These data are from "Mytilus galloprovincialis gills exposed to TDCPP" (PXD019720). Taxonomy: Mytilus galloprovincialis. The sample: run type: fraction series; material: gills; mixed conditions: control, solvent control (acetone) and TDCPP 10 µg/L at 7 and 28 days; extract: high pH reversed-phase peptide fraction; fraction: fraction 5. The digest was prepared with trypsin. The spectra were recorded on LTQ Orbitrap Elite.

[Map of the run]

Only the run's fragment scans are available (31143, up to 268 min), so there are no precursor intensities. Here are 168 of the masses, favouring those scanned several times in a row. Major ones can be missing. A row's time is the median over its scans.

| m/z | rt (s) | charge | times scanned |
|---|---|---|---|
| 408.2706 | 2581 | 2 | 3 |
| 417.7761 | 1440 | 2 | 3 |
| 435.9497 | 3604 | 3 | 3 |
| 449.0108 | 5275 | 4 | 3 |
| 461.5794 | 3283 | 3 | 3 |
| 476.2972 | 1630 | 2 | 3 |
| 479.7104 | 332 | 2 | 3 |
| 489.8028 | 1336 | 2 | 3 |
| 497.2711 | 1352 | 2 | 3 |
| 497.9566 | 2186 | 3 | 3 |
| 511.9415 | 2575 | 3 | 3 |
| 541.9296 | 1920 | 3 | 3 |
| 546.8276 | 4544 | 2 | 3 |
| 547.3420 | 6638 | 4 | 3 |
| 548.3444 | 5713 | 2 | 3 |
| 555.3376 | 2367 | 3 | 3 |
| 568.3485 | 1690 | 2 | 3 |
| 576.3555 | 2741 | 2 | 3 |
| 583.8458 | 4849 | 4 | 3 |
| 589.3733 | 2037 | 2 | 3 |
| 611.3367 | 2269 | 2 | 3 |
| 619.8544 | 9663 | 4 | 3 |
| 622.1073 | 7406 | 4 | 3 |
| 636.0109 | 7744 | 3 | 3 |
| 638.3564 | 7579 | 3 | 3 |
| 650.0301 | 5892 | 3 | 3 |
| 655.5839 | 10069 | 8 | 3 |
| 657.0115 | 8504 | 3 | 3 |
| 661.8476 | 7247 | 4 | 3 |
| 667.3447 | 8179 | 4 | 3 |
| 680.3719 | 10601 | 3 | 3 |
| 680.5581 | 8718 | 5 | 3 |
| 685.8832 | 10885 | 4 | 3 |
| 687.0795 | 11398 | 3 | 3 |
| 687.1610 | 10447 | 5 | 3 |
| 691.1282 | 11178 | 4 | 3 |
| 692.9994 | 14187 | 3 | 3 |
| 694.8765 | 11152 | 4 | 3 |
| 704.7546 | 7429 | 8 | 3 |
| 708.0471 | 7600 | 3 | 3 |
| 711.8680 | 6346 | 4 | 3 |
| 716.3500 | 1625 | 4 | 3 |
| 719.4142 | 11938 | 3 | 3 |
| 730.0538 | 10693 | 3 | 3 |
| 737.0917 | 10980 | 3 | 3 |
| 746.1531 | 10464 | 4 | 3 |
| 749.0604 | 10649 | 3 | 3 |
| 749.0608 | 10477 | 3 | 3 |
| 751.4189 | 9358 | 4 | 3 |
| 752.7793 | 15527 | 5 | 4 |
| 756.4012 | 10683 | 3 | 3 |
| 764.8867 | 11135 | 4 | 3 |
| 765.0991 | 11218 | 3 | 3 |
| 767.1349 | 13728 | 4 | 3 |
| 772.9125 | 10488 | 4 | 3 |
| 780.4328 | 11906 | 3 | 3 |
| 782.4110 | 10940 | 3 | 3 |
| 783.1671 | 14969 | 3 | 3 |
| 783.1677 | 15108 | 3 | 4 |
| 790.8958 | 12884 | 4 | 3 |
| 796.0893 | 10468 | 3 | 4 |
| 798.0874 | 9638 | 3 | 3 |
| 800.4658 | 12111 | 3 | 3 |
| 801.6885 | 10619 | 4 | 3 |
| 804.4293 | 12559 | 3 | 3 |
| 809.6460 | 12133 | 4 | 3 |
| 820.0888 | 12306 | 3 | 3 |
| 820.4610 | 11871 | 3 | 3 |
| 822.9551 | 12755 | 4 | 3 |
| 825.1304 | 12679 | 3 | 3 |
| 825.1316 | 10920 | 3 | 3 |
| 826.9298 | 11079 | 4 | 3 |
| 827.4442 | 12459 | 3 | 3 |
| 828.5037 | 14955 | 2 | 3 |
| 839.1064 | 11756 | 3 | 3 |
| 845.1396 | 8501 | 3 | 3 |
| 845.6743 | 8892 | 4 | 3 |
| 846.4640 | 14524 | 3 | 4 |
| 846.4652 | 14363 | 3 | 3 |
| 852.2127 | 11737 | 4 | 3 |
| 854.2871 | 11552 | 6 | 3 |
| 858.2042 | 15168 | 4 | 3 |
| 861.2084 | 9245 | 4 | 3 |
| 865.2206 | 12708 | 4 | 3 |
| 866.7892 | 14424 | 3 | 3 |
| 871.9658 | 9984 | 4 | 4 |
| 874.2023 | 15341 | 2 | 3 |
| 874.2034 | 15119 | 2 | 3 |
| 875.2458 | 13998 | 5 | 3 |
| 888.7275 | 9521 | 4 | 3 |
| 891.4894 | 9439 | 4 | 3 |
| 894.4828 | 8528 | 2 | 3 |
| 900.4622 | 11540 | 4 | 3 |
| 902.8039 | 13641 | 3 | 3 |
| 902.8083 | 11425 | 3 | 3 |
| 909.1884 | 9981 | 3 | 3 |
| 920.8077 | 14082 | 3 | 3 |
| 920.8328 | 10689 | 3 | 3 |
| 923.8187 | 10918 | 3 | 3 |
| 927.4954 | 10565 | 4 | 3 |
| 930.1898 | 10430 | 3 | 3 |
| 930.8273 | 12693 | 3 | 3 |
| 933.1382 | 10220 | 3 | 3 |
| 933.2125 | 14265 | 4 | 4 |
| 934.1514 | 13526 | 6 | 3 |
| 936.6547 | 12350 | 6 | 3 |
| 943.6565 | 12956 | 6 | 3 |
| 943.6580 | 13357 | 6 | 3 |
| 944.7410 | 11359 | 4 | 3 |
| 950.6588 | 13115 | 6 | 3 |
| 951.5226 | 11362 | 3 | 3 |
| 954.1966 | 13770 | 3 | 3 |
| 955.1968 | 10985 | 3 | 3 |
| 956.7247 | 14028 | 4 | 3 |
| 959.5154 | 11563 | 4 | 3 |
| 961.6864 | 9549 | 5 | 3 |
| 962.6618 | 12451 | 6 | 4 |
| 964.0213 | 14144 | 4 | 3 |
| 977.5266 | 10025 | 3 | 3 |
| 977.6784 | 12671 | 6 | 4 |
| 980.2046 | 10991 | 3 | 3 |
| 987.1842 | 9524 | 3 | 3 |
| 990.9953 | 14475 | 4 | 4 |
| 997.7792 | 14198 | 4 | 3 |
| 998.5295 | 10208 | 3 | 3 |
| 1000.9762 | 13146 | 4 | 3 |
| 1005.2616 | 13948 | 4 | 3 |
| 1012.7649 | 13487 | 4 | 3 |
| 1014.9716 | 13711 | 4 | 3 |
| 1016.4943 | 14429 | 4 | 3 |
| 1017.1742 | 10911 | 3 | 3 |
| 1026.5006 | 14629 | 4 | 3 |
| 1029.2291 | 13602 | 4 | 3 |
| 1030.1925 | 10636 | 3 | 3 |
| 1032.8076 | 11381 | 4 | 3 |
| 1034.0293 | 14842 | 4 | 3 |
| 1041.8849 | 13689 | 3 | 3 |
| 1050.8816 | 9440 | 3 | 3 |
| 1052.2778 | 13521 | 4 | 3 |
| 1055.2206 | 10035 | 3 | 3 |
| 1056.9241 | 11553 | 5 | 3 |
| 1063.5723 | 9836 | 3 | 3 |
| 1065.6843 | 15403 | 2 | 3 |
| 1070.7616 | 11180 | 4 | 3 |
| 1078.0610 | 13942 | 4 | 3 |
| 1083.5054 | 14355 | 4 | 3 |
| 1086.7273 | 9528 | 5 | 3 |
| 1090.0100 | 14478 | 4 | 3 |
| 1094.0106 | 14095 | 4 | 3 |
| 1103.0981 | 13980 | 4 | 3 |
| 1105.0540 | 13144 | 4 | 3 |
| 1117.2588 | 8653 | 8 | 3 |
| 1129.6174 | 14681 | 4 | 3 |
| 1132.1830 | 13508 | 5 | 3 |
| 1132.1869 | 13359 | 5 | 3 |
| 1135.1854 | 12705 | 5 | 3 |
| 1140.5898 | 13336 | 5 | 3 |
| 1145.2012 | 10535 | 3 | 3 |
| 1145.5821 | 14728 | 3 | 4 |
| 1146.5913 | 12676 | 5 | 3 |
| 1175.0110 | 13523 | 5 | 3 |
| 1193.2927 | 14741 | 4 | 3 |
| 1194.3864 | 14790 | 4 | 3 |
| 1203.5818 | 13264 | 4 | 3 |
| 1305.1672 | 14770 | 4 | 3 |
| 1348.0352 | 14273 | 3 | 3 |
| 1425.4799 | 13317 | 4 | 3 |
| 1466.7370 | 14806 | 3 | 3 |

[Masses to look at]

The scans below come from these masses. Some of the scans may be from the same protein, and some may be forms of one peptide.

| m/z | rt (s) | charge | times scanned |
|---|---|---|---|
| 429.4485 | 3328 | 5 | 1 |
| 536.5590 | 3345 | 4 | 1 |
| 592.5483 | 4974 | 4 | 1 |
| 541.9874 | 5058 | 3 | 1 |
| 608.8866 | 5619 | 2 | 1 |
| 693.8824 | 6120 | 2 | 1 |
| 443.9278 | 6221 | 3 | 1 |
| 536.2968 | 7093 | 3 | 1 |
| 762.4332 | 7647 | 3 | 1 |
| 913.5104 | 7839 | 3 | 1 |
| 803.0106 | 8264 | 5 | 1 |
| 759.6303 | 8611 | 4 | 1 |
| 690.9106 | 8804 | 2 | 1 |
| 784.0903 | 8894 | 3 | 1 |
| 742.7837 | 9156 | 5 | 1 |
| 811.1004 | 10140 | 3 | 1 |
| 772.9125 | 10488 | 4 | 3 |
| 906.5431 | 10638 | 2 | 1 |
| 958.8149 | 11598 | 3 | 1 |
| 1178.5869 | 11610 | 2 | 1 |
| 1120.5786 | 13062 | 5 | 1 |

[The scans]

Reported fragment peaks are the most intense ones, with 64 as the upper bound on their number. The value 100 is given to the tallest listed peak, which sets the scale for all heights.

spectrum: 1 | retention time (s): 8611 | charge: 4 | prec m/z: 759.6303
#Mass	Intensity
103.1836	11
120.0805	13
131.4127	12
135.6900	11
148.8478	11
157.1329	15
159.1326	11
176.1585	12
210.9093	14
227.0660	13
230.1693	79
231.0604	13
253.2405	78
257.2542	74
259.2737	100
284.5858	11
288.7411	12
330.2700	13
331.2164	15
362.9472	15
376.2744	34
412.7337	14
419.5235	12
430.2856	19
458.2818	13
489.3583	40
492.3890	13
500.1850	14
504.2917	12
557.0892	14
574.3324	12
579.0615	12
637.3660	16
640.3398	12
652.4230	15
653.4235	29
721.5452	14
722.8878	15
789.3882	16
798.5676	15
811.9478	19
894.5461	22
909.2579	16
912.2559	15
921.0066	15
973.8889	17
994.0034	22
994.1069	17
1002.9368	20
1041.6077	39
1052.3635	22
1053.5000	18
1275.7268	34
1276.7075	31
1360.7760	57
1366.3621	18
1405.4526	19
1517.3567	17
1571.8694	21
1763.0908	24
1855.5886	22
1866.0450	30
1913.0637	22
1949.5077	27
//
Top candidate: [+42.0106]-SDDNPTNDSVSDNK[+229.1629]PHFELYIK[+229.1629], 90%
Peak assignments: y1 (376.2744), y2 (489.3583), y3 (652.4230), y5 (894.5461), y6 (1041.6077), y8 (1275.7268), b2-H2O (227.0660), imm(F) (120.0805), tag ion (230.1693)

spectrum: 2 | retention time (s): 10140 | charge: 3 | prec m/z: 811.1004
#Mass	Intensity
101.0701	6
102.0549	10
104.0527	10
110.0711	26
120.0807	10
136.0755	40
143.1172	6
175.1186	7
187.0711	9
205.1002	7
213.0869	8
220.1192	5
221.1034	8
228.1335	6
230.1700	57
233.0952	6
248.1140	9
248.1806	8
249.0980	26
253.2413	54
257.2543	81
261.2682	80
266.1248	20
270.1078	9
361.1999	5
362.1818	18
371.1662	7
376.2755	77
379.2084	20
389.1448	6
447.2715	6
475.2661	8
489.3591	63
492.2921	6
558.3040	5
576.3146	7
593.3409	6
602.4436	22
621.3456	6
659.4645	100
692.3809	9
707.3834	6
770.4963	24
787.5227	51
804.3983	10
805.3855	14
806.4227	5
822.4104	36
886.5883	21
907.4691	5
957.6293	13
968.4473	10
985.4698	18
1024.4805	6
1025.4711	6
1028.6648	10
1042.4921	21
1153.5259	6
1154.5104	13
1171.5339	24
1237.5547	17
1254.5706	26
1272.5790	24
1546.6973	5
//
Top candidate: QHLLTGGDYGETMAAVQGLLK[+229.1629], 99%
Peak assignments: y1 (376.2755), y2 (489.3591), y3 (602.4436), y4 (659.4645), y5 (787.5227), y6 (886.5883), y7 (957.6293), y8 (1028.6648), b2 (266.1248), b3 (379.2084), b4 (492.2921), b5 (593.3409), b7 (707.3834), b8 (822.4104), b9 (985.4698), b10 (1042.4921), b11 (1171.5339), b12 (1272.5790), y5-NH3 (770.4963), b2-H2O (248.1140), b2-NH3 (249.0980), b3-H2O (361.1999), b3-NH3 (362.1818), b4-NH3 (475.2661), b5-NH3 (576.3146), b8-H2O (804.3983), b8-NH3 (805.3855), b9-NH3 (968.4473), b10-H2O (1024.4805), b10-NH3 (1025.4711), b11-H2O (1153.5259), b11-NH3 (1154.5104), b12-H2O (1254.5706), a1 (101.0701), internal GE (187.0711), internal TM-CO (205.1002), internal VQ (228.1335), internal TM (233.0952), imm(E) (102.0549), imm(M) (104.0527), imm(H) (110.0711), imm(Y) (136.0755), tag ion (230.1700)

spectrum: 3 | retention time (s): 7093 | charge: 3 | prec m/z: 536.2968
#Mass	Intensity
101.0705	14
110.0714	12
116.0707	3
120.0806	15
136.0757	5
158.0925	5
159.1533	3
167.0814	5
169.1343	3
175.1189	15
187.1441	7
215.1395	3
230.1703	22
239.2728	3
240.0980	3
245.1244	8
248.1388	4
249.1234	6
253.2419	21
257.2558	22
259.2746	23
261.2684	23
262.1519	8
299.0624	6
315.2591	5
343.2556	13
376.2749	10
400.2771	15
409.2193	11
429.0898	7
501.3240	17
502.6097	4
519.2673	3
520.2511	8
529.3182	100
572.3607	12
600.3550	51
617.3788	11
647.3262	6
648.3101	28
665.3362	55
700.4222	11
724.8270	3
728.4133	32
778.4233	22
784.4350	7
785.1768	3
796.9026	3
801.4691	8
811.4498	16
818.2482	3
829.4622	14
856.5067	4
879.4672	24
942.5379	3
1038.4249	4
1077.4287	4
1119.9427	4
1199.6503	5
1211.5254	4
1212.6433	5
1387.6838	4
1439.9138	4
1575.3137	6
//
Top candidate: [+229.1629]-LGEAQTLQQFSR, 99%
Peak assignments: y1 (175.1189), y2 (262.1519), y3 (409.2193), y5 (665.3362), y6 (778.4233), y7 (879.4672), b1 (343.2556), b2 (400.2771), b3 (529.3182), b4 (600.3550), b5 (728.4133), b6 (829.4622), b7 (942.5379), y1-NH3 (158.0925), y2-NH3 (245.1244), y4-H2O (519.2673), y4-NH3 (520.2511), y5-H2O (647.3262), y5-NH3 (648.3101), b6-H2O (811.4498), a1 (315.2591), a3 (501.3240), a4 (572.3607), a5 (700.4222), a6 (801.4691), internal TL-CO (187.1441), internal TL (215.1395), imm(Q) (101.0705), imm(F) (120.0806), tag ion (230.1703)

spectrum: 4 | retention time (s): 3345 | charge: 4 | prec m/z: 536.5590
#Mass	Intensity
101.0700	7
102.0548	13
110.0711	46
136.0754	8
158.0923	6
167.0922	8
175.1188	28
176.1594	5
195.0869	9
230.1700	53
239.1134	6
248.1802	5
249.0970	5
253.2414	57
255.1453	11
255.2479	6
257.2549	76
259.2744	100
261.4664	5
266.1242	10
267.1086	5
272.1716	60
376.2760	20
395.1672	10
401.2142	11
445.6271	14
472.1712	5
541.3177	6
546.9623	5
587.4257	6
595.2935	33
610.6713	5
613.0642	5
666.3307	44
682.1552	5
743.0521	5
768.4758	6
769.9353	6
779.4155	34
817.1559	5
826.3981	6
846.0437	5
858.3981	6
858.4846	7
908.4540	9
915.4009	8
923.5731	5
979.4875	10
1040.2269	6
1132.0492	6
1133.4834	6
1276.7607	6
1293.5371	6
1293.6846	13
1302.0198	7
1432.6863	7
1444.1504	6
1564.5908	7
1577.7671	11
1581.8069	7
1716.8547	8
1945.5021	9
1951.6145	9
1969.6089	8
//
Top candidate: [+229.1629]-K[+229.1629]HQALQAELAGHEPR, 99%
Peak assignments: y1 (175.1188), y2 (272.1716), y3 (401.2142), y5 (595.2935), y6 (666.3307), y7 (779.4155), y8 (908.4540), y9 (979.4875), b1 (587.4257), b4 (923.5731), y1-NH3 (158.0923), y2-NH3 (255.1453), internal AGH (266.1242), internal AGHE (395.1672), imm(Q) (101.0700), imm(E) (102.0548), imm(H) (110.0711), tag ion (230.1700)

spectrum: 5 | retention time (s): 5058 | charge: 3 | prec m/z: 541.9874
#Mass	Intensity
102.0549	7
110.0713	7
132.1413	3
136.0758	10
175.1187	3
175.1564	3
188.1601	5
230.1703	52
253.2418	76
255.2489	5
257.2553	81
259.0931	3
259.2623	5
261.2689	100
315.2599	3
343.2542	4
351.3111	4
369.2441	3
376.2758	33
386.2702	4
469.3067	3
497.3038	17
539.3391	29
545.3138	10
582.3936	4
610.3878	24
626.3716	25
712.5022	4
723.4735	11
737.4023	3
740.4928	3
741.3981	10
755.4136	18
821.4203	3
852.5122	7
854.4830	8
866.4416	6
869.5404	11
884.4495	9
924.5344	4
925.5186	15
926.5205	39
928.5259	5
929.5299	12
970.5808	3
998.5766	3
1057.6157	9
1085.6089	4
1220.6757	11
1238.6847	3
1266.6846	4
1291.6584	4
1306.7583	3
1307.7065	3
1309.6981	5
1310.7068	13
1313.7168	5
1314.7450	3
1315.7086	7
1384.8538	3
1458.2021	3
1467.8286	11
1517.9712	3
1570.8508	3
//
Top candidate: [+229.1629]-RQLLEESYK[+229.1629], 99%
Peak assignments: y1 (376.2758), y2 (539.3391), y3 (626.3716), y4 (755.4136), y5 (884.4495), y8 (1238.6847), b1 (386.2702), b4 (740.4928), b5 (869.5404), b6 (998.5766), b7 (1085.6089), y4-H2O (737.4023), y5-H2O (866.4416), y8-H2O (1220.6757), b2-NH3 (497.3038), b3-NH3 (610.3878), b4-NH3 (723.4735), b5-NH3 (852.5122), a4 (712.5022), a7 (1057.6157), imm(E) (102.0549), imm(Y) (136.0758), tag ion (230.1703)

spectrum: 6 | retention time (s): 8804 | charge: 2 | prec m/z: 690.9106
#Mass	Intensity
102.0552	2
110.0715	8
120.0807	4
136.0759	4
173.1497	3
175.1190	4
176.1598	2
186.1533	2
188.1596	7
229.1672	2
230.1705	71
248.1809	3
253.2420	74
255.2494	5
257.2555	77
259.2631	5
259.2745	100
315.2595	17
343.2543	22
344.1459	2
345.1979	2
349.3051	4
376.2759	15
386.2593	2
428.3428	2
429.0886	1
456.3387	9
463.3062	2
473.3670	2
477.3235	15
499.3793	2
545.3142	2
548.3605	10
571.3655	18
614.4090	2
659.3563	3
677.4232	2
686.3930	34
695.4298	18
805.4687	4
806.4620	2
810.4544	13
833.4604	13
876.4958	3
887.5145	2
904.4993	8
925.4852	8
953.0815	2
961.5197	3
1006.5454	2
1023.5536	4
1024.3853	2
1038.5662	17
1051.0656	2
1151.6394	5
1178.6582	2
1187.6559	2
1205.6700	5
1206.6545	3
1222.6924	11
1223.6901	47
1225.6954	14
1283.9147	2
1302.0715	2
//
Top candidate: [+229.1629]-LLDDFATK[+229.1629], 99%
Peak assignments: y1 (376.2759), y2 (477.3235), y3 (548.3605), y4 (695.4298), y5 (810.4544), y6 (925.4852), y7 (1038.5662), b1 (343.2543), b2 (456.3387), b3 (571.3655), b4 (686.3930), b5 (833.4604), b6 (904.4993), y4-H2O (677.4232), a1 (315.2595), a2 (428.3428), a5 (805.4687), internal LDD (344.1459), imm(F) (120.0807), tag ion (230.1705)

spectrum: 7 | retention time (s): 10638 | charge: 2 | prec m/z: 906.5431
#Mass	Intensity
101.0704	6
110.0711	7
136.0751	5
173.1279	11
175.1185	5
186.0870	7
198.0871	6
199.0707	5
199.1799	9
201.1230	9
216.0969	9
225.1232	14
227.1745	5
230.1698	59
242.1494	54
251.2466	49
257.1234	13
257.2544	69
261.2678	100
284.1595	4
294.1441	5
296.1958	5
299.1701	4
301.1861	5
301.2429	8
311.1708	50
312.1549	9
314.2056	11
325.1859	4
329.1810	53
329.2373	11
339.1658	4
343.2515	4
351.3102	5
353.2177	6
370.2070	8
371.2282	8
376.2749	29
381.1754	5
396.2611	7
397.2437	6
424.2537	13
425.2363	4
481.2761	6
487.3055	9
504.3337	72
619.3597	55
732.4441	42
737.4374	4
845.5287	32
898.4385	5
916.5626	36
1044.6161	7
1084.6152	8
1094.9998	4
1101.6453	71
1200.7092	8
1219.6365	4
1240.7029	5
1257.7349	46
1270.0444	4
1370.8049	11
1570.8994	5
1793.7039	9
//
Top candidate: LQSLLGVGQALIDQK[+229.1629], 99%
Peak assignments: y1 (376.2749), y2 (504.3337), y3 (619.3597), y4 (732.4441), y5 (845.5287), y6 (916.5626), y7 (1044.6161), y8 (1101.6453), y9 (1200.7092), y10 (1257.7349), b2 (242.1494), b3 (329.1810), y2-NH3 (487.3055), y8-NH3 (1084.6152), y10-NH3 (1240.7029), b2-NH3 (225.1232), b3-H2O (311.1708), b3-NH3 (312.1549), b4-H2O (424.2537), b4-NH3 (425.2363), a3 (301.1861), internal SL-CO (173.1279), internal GQ (186.0870), internal QS-H2O (198.0871), internal LL-CO (199.1799), internal SL (201.1230), internal QS (216.0969), internal LL (227.1745), internal GQA (257.1234), internal SLL-H2O (296.1958), internal SLL (314.2056), internal GQAL (370.2070), internal SLLG (371.2282), imm(Q) (101.0704), tag ion (230.1698)

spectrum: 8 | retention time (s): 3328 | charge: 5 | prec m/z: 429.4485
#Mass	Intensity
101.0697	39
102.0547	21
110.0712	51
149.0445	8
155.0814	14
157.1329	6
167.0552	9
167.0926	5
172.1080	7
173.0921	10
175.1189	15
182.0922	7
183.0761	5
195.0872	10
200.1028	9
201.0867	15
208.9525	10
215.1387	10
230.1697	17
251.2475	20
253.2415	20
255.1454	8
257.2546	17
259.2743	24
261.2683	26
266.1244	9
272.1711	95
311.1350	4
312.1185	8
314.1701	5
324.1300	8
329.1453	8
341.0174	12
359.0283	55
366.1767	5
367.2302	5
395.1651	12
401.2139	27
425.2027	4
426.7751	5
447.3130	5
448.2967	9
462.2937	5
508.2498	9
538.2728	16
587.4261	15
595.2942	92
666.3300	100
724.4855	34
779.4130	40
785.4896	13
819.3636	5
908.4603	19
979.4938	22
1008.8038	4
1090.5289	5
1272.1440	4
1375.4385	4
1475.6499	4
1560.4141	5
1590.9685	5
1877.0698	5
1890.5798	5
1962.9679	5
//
Same neutral mass as scan 4, in a different charge state and at about the same time. Recurring here: scan 4's y1, y2, y3, y5, y6, y7, y8 and y9.
Top candidate: [+229.1629]-K[+229.1629]HQALQAELAGHEPR, 99%
Peak assignments: y1 (175.1189), y2 (272.1711), y3 (401.2139), y4 (538.2728), y5 (595.2942), y6 (666.3300), y7 (779.4130), y8 (908.4603), y9 (979.4938), b1 (587.4261), b2 (724.4855), b3 2+ (426.7751), b4 2+ (462.2937), y2-NH3 (255.1454), y10-NH3 (1090.5289), internal GH-CO (167.0926), internal QA-CO (172.1080), internal AE-CO (173.0921), internal AE-H2O (183.0761), internal GH (195.0872), internal QA (200.1028), internal AE (201.0867), internal HQ (266.1244), internal QAE-H2O (311.1350), internal AEL (314.1701), internal GHE (324.1300), internal QAE (329.1453), internal AGHE (395.1651), imm(Q) (101.0697), imm(E) (102.0547), imm(H) (110.0712), tag ion (230.1697)

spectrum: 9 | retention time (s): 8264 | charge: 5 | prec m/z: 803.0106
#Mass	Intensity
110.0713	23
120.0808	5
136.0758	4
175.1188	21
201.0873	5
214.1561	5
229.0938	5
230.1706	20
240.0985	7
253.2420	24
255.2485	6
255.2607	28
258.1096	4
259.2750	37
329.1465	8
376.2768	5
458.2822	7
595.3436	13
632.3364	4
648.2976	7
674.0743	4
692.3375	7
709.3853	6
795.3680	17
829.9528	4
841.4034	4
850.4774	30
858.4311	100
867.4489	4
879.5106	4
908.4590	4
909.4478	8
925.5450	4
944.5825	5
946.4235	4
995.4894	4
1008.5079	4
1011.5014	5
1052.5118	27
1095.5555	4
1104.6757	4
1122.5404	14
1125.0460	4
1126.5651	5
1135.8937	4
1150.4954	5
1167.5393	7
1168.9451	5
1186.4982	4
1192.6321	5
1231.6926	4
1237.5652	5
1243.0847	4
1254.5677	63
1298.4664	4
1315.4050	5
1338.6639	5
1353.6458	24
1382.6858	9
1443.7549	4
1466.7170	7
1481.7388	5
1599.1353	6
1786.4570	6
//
Top candidate: [+229.1629]-DLHNHEDK[+229.1629]VTEVNNLAEQLVSDGHPEENTIR, 90%
Peak assignments: y1 (175.1188), y5 (632.3364), y7 (858.4311), y8 (995.4894), y9 (1052.5118), y10 (1167.5393), y11 (1254.5677), y12 (1353.6458), y13 (1466.7170), y18 2+ (1011.5014), b2 (458.2822), b3 (595.3436), b4 (709.3853), y7-NH3 (841.4034), internal AE (201.0873), internal NN (229.0938), internal EQ-H2O (240.0985), internal EQ (258.1096), internal AEQ (329.1465), imm(H) (110.0713), tag ion (230.1706)

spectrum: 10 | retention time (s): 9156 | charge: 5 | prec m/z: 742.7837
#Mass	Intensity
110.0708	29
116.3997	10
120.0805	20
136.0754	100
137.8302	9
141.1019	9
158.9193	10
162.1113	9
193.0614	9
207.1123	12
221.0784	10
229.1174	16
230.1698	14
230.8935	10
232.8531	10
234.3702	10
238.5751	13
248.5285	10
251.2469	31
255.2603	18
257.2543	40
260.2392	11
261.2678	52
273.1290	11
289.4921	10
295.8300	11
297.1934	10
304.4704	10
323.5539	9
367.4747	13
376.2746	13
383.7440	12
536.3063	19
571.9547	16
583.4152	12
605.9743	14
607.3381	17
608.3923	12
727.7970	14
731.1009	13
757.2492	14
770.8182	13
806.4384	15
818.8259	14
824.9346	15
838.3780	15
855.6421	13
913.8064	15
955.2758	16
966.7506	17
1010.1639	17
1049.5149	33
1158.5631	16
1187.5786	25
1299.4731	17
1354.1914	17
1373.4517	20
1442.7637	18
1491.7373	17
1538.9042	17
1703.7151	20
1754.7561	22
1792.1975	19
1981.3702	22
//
Top candidate: [+229.1629]-K[+229.1629]HEAFFSDLDAYGSVVEGLHDQAQAC[+57.0215]K[+229.1629], 60%; or something unlisted, 40%
Peak assignments: y1 (376.2746), y2 (536.3063), y3 (607.3381), y5 (806.4384), y7 (1049.5149), b10 2+ (824.9346), imm(H) (110.0708), imm(F) (120.0805), imm(Y) (136.0754), tag ion (230.1698)

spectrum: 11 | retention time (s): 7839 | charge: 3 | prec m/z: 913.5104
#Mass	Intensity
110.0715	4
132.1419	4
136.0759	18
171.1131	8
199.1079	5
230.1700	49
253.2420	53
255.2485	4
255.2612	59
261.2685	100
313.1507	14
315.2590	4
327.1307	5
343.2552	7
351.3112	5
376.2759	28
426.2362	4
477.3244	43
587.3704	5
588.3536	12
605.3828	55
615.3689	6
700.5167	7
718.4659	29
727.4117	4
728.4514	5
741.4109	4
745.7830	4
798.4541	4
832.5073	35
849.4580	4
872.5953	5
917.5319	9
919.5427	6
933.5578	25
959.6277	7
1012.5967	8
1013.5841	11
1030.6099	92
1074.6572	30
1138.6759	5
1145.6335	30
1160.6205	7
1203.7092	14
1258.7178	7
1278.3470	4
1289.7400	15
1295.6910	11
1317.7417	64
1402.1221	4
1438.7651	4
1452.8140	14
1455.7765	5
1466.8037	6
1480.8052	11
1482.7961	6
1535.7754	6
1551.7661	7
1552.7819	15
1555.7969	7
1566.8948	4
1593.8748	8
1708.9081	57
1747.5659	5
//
Top candidate: [+229.1629]-LK[+229.1629]TASDENYLDPTNLQTK[+229.1629], 99%
Peak assignments: y1 (376.2759), y2 (477.3244), y3 (605.3828), y4 (718.4659), y5 (832.5073), y6 (933.5578), y7 (1030.6099), y8 (1145.6335), y9 (1258.7178), b1 (343.2552), b2 (700.5167), b4 (872.5953), b5 (959.6277), b6 (1074.6572), b7 (1203.7092), b8 (1317.7417), b9 (1480.8052), b10 (1593.8748), b11 (1708.9081), y3-H2O (587.3704), y3-NH3 (588.3536), y7-H2O (1012.5967), y7-NH3 (1013.5841), a1 (315.2590), a8 (1289.7400), a9 (1452.8140), internal PT-CO (171.1131), internal PT (199.1079), internal PTN (313.1507), internal PTNL (426.2362), imm(Y) (136.0759), tag ion (230.1700)

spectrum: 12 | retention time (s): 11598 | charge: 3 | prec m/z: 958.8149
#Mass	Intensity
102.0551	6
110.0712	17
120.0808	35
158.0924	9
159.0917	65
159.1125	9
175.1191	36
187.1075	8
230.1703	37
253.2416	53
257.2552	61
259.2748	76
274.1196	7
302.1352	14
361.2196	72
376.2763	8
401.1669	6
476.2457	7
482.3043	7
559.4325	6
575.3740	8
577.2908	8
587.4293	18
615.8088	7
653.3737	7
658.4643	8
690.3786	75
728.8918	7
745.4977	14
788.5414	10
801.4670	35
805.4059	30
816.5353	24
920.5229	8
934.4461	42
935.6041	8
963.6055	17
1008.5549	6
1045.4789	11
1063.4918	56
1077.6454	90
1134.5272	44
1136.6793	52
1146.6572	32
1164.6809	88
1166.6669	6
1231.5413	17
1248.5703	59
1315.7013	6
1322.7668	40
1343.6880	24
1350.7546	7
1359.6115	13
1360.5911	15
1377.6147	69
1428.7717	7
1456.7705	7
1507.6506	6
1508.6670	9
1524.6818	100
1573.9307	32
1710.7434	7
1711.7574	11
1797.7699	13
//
Top candidate: [+229.1629]-K[+229.1629]ASAFNSWFENAEEDLTDSVR, 99%
Peak assignments: y1 (175.1191), y3 (361.2196), y4 (476.2457), y5 (577.2908), y6 (690.3786), y7 (805.4059), y8 (934.4461), y9 (1063.4918), y10 (1134.5272), y11 (1248.5703), y12 (1377.6147), y13 (1524.6818), b1 (587.4293), b2 (658.4643), b3 (745.4977), b4 (816.5353), b5 (963.6055), b5 2+ (482.3043), b6 (1077.6454), b7 (1164.6809), b8 (1350.7546), y1-NH3 (158.0924), y9-H2O (1045.4789), y11-NH3 (1231.5413), y12-H2O (1359.6115), y12-NH3 (1360.5911), y13-NH3 (1507.6506), b7-H2O (1146.6572), a1 (559.4325), a4 (788.5414), a5 (935.6041), a7 (1136.6793), a8 (1322.7668), internal SV-CO (159.1125), internal SV (187.1075), internal SW (274.1196), internal DSV (302.1352), imm(E) (102.0551), imm(F) (120.0808), imm(W) (159.0917), tag ion (230.1703), y13-NH3 iso1 (1508.6670)

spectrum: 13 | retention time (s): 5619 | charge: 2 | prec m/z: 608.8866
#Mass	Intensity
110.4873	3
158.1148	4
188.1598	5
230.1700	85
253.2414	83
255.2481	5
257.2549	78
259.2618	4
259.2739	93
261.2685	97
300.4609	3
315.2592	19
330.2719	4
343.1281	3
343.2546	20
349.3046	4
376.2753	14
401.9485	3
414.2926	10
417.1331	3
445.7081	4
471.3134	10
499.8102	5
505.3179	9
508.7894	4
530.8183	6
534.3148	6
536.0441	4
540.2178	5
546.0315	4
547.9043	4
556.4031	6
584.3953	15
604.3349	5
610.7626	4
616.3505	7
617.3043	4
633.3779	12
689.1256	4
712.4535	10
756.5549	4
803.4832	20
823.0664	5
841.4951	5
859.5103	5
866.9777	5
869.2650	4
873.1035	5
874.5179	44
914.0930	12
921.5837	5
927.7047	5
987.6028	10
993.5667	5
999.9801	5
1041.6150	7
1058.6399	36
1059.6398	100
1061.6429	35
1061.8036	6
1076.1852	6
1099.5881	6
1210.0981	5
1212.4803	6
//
Top candidate: [+229.1629]-IAGLQEK[+229.1629], 98%
Peak assignments: y1 (376.2753), y2 (505.3179), y3 (633.3779), y5 (803.4832), y6 (874.5179), b1 (343.2546), b2 (414.2926), b3 (471.3134), b4 (584.3953), b5 (712.4535), b6 (841.4951), y3-NH3 (616.3505), a1 (315.2592), a4 (556.4031), tag ion (230.1700)

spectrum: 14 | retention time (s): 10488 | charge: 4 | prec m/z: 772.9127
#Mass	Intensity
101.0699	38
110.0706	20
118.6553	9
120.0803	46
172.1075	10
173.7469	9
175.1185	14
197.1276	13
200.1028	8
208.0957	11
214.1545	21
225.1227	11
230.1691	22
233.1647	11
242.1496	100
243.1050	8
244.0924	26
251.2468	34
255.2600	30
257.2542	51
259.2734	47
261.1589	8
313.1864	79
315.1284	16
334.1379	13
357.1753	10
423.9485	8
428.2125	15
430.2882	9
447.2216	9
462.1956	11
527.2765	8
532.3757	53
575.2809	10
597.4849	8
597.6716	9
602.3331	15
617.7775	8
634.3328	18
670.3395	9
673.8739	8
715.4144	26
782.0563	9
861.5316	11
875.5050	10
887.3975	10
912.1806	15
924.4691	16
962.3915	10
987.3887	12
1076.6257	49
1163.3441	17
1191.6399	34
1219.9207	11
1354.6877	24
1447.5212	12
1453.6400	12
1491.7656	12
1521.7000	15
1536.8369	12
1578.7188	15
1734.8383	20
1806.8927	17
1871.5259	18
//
Top candidate: IQALQLFADQLIGGEHYDSGAITDK[+229.1629]R, 90%
Peak assignments: y1 (175.1185), y2 (532.3757), y5 (861.5316), y8 (1076.6257), y9 (1191.6399), y11 (1491.7656), y14 (1734.8383), y15 2+ (924.4691), b2 (242.1496), b3 (313.1864), b2-NH3 (225.1227), a2 (214.1545), internal GGE (244.0924), internal ADQ (315.1284), internal FAD (334.1379), internal DQL (357.1753), internal ADQL (428.2125), internal LFAD (447.2216), internal FADQ (462.1956), imm(Q) (101.0699), imm(H) (110.0706), imm(F) (120.0803), tag ion (230.1691)

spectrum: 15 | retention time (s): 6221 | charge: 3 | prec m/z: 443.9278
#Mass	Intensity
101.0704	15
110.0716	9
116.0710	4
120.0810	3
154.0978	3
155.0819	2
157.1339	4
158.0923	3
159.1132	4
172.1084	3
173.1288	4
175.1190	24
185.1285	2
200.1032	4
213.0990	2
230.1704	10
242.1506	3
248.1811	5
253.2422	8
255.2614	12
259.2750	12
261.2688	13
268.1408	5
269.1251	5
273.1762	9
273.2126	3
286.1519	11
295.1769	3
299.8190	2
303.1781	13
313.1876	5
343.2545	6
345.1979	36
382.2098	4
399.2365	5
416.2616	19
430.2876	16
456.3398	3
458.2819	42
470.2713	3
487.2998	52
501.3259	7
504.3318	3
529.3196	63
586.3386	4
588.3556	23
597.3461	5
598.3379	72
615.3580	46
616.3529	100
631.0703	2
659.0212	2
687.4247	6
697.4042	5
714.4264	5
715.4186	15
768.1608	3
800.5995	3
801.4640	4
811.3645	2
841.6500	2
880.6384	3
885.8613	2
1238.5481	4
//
Top candidate: [+229.1629]-DLASVQALQR, 99%
Peak assignments: y1 (175.1190), y2 (303.1781), y3 (416.2616), y4 (487.2998), y5 (615.3580), y6 (714.4264), y7 (801.4640), b1 (345.1979), b2 (458.2819), b3 (529.3196), b4 (616.3529), b5 (715.4186), y1-NH3 (158.0923), y2-NH3 (286.1519), y3-NH3 (399.2365), y4-NH3 (470.2713), b4-H2O (598.3379), b5-H2O (697.4042), a2 (430.2876), a3 (501.3259), a4 (588.3556), a5 (687.4247), internal LA-CO (157.1339), internal QA-CO (172.1084), internal LA (185.1285), internal QA (200.1032), internal LQ (242.1506), internal QAL (313.1876), imm(Q) (101.0704), tag ion (230.1704)

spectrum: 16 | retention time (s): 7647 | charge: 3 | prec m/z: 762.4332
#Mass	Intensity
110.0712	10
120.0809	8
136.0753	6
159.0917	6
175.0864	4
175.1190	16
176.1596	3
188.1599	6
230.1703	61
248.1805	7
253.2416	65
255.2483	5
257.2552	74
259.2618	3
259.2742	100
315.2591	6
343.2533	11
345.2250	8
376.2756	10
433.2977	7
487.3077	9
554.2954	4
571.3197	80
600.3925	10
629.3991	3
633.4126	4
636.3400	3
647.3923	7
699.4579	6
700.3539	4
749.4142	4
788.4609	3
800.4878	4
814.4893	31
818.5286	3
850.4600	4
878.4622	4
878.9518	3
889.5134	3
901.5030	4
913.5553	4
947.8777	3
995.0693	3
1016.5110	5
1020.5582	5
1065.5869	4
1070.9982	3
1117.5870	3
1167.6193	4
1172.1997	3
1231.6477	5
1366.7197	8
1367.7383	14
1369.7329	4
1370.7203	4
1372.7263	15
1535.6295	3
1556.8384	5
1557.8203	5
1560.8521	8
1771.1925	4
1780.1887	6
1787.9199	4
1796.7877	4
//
Top candidate: [+229.1629]-IGSLVDVNQSK[+229.1629]DPEGLR, 99%
Peak assignments: y1 (175.1190), y3 (345.2250), y5 (571.3197), y10 (1372.7263), b1 (343.2533), b3 (487.3077), b4 (600.3925), b5 (699.4579), b6 (814.4893), b7 (913.5553), y5-NH3 (554.2954), a1 (315.2591), tag ion (230.1703)

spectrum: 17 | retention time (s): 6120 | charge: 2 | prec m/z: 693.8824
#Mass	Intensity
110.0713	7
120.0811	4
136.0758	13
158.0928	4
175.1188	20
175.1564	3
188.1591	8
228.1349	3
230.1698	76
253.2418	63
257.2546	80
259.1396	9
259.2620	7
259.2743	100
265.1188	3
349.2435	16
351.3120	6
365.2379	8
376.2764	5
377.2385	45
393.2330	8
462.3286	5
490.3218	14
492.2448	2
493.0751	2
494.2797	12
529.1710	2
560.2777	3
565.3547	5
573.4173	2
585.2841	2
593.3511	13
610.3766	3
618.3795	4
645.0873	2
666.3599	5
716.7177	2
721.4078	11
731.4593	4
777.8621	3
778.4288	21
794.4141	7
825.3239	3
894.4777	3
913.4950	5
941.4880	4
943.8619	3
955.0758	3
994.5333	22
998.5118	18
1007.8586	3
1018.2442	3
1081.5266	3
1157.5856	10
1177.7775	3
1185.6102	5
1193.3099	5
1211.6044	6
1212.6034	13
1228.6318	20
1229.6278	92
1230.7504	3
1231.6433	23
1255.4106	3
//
Top candidate: [+229.1629]-YTVQGYGLTR, 99%
Peak assignments: y1 (175.1188), y6 (666.3599), y7 (794.4141), y9 (994.5333), b1 (393.2330), b2 (494.2797), b3 (593.3511), b4 (721.4078), b5 (778.4288), b6 (941.4880), b7 (998.5118), y1-NH3 (158.0928), y2-NH3 (259.1396), a1 (365.2379), a3 (565.3547), a6 (913.4950), imm(Y) (136.0758), tag ion (230.1698)

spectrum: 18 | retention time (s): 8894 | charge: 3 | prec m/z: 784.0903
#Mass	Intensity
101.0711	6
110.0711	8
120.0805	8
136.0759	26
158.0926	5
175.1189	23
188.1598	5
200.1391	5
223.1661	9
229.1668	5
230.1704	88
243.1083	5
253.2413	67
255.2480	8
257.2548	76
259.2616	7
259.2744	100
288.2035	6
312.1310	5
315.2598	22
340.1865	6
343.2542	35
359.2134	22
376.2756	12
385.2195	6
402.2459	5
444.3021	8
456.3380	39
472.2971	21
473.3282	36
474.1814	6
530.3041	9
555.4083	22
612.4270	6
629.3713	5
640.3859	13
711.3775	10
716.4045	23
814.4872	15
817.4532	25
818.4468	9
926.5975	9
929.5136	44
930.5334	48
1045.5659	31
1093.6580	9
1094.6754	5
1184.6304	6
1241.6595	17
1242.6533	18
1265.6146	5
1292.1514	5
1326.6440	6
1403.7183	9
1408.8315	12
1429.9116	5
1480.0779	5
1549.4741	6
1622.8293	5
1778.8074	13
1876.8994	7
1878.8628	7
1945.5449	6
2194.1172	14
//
Top candidate: [+229.1629]-LLVGSDDYGRDLTSVQNLR, 99%
Peak assignments: y1 (175.1189), y2 (288.2035), y3 (402.2459), y4 (530.3041), y5 (629.3713), y6 (716.4045), y7 (817.4532), y8 (930.5334), y9 (1045.5659), y12 2+ (711.3775), b1 (343.2542), b2 (456.3380), b3 (555.4083), b4 (612.4270), b6 (814.4872), b7 (929.5136), y1-NH3 (158.0926), y3-NH3 (385.2195), y10-NH3 (1184.6304), y11-NH3 (1241.6595), y17-H2O (1876.8994), a1 (315.2598), internal QN (243.1083), imm(Q) (101.0711), imm(Y) (136.0759), tag ion (230.1704), y11-NH3 iso1 (1242.6533)

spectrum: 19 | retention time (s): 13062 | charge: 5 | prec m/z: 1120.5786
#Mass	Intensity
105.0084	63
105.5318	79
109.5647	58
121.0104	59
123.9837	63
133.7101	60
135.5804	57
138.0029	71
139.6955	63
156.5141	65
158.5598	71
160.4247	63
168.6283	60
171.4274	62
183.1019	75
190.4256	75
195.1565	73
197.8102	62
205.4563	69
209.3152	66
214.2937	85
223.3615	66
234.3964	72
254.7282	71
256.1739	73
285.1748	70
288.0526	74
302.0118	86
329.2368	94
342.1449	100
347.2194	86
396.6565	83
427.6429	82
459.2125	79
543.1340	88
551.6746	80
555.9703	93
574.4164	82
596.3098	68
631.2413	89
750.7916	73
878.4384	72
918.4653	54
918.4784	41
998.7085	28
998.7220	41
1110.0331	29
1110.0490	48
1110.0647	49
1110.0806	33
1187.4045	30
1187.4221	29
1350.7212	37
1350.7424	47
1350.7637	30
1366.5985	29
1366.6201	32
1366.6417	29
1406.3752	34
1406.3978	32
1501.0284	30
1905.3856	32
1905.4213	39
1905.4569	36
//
Top candidate: unidentified

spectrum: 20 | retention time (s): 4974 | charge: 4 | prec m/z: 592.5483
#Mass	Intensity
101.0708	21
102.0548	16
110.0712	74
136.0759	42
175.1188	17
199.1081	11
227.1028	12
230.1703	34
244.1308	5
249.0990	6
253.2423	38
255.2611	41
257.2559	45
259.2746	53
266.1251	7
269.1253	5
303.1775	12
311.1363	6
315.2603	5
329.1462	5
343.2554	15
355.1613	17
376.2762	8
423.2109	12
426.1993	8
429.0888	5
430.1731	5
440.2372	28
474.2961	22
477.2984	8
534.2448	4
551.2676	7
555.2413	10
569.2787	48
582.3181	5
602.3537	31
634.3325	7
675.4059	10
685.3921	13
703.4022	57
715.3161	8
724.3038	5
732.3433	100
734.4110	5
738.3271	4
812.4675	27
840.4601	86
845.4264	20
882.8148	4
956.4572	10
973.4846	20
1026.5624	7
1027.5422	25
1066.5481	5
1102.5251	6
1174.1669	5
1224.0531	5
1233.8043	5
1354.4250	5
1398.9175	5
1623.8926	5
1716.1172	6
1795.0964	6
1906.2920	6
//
Top candidate: [+229.1629]-LMQTHPEQAEQIYEHQR, 99%
Peak assignments: y1 (175.1188), y2 (303.1775), y3 (440.2372), y4 (569.2787), y5 (732.3433), y6 (845.4264), y7 (973.4846), y8 (1102.5251), b1 (343.2554), b2 (474.2961), b3 (602.3537), b4 (703.4022), b5 (840.4601), b7 (1066.5481), y4-H2O (551.2676), y5-NH3 (715.3161), y7-NH3 (956.4572), b4-H2O (685.3921), a1 (315.2603), a4 (675.4059), a5 (812.4675), internal PE-CO (199.1081), internal PE (227.1028), internal HQ (266.1251), internal EQA-H2O (311.1363), internal EQA (329.1462), internal PEQ (355.1613), internal PEQA (426.1993), internal YEH (430.1731), internal PEQAE (555.2413), imm(Q) (101.0708), imm(E) (102.0548), imm(H) (110.0712), imm(Y) (136.0759), tag ion (230.1703)

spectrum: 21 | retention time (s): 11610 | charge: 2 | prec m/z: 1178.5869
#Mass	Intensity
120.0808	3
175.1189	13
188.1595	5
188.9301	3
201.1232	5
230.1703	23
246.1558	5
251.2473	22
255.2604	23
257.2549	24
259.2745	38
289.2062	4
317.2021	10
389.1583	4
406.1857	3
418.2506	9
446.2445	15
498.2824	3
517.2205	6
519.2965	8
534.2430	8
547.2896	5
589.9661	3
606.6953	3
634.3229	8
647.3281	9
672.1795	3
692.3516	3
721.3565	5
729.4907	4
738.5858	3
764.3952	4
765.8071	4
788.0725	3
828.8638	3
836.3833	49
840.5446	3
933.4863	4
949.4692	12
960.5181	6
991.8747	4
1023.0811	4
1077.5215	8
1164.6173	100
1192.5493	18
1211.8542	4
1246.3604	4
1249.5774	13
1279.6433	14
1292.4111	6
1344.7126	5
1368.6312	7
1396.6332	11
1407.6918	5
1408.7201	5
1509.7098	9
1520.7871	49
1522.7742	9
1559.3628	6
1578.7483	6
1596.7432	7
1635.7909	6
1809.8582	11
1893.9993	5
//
Top candidate: [+229.1629]-SETSSDLQDGFLSIIQC[+57.0215]AR, 99%
Peak assignments: y1 (175.1189), y2 (246.1558), y3 (406.1857), y4 (534.2430), y5 (647.3281), y8 (960.5181), y10 (1164.6173), y11 (1279.6433), y12 (1407.6918), y13 (1520.7871), y16 (1809.8582), b1 (317.2021), b2 (446.2445), b3 (547.2896), b4 (634.3229), b5 (721.3565), b6 (836.3833), b7 (949.4692), b8 (1077.5215), b9 (1192.5493), b10 (1249.5774), b11 (1396.6332), b12 (1509.7098), b13 (1596.7432), y3-NH3 (389.1583), y4-NH3 (517.2205), b13-H2O (1578.7483), a1 (289.2062), a2 (418.2506), a3 (519.2965), internal LS (201.1232), imm(F) (120.0808), tag ion (230.1703)

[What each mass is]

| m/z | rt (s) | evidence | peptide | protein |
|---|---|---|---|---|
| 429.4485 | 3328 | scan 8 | [+229.1629]-K[+229.1629]HQALQAELAGHEPR | Spectrin alpha (A0A8B6D810) |
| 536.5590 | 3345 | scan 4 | [+229.1629]-K[+229.1629]HQALQAELAGHEPR | Spectrin alpha (A0A8B6D810) |
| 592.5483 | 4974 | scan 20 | [+229.1629]-LMQTHPEQAEQIYEHQR | Spectrin alpha (A0A8B6D810) |
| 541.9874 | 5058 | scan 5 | [+229.1629]-RQLLEESYK[+229.1629] | Spectrin alpha (A0A8B6D810) |
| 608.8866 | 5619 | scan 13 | [+229.1629]-IAGLQEK[+229.1629] | Spectrin alpha (A0A8B6D810) |
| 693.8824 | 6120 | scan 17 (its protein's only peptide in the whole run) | [+229.1629]-YTVQGYGLTR | Mitochondrial import receptor subunit TOM22 homolog (A0A8B6HEI8) (rests on one peptide) |
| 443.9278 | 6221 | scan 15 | [+229.1629]-DLASVQALQR | Spectrin alpha (A0A8B6D810) |
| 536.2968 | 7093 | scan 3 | [+229.1629]-LGEAQTLQQFSR | Spectrin alpha (A0A8B6D810) |
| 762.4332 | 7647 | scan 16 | [+229.1629]-IGSLVDVNQSK[+229.1629]DPEGLR | Protein mago nashi (A0A8B6DB10) |
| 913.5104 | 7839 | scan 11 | [+229.1629]-LK[+229.1629]TASDENYLDPTNLQTK[+229.1629] | Spectrin alpha (A0A8B6D810) |
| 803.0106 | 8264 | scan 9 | [+229.1629]-DLHNHEDK[+229.1629]VTEVNNLAEQLVSDGHPEENTIR | Spectrin alpha (A0A8B6D810) |
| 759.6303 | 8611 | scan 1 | [+42.0106]-SDDNPTNDSVSDNK[+229.1629]PHFELYIK[+229.1629] | CLIC N-terminal domain-containing protein (A0A8B6C045) |
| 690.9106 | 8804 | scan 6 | [+229.1629]-LLDDFATK[+229.1629] | Spectrin alpha (A0A8B6D810) |
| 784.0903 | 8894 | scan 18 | [+229.1629]-LLVGSDDYGRDLTSVQNLR | Spectrin alpha (A0A8B6D810) |
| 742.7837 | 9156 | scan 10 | [+229.1629]-K[+229.1629]HEAFFSDLDAYGSVVEGLHDQAQAC[+57.0215]K[+229.1629] (uncertain) | Spectrin alpha (A0A8B6D810), if the peptide is right |
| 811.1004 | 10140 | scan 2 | QHLLTGGDYGETMAAVQGLLK[+229.1629] | Spectrin alpha (A0A8B6D810) |
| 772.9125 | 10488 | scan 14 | IQALQLFADQLIGGEHYDSGAITDK[+229.1629]R | Spectrin alpha (A0A8B6D810) |
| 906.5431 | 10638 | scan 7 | LQSLLGVGQALIDQK[+229.1629] | Spectrin alpha (A0A8B6D810) |
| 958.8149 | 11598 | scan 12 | [+229.1629]-K[+229.1629]ASAFNSWFENAEEDLTDSVR | Spectrin alpha (A0A8B6D810) |
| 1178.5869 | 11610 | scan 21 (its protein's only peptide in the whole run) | [+229.1629]-SETSSDLQDGFLSIIQC[+57.0215]AR | Annexin (A0A8B6DAC4) (rests on one peptide) |
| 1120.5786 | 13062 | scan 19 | unassigned | - |

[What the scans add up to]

- Scans 2, 3, 4, 5, 6, 7, 8, 9, 11, 12, 13, 14, 15, 18 and 20: 14 peptides of Spectrin alpha (MGAL_10B045158, A0A8B6D810). These scans cover residues 200-230, 289-298, 528-535, 569-577, 596-613, 834-848, 1258-1274, 1458-1483, 1504-1515, 1563-1577, 1742-1760, 1847-1867, 1908-1914 and 2056-2076 of its 2423 residues. Scan 10 may belong here too.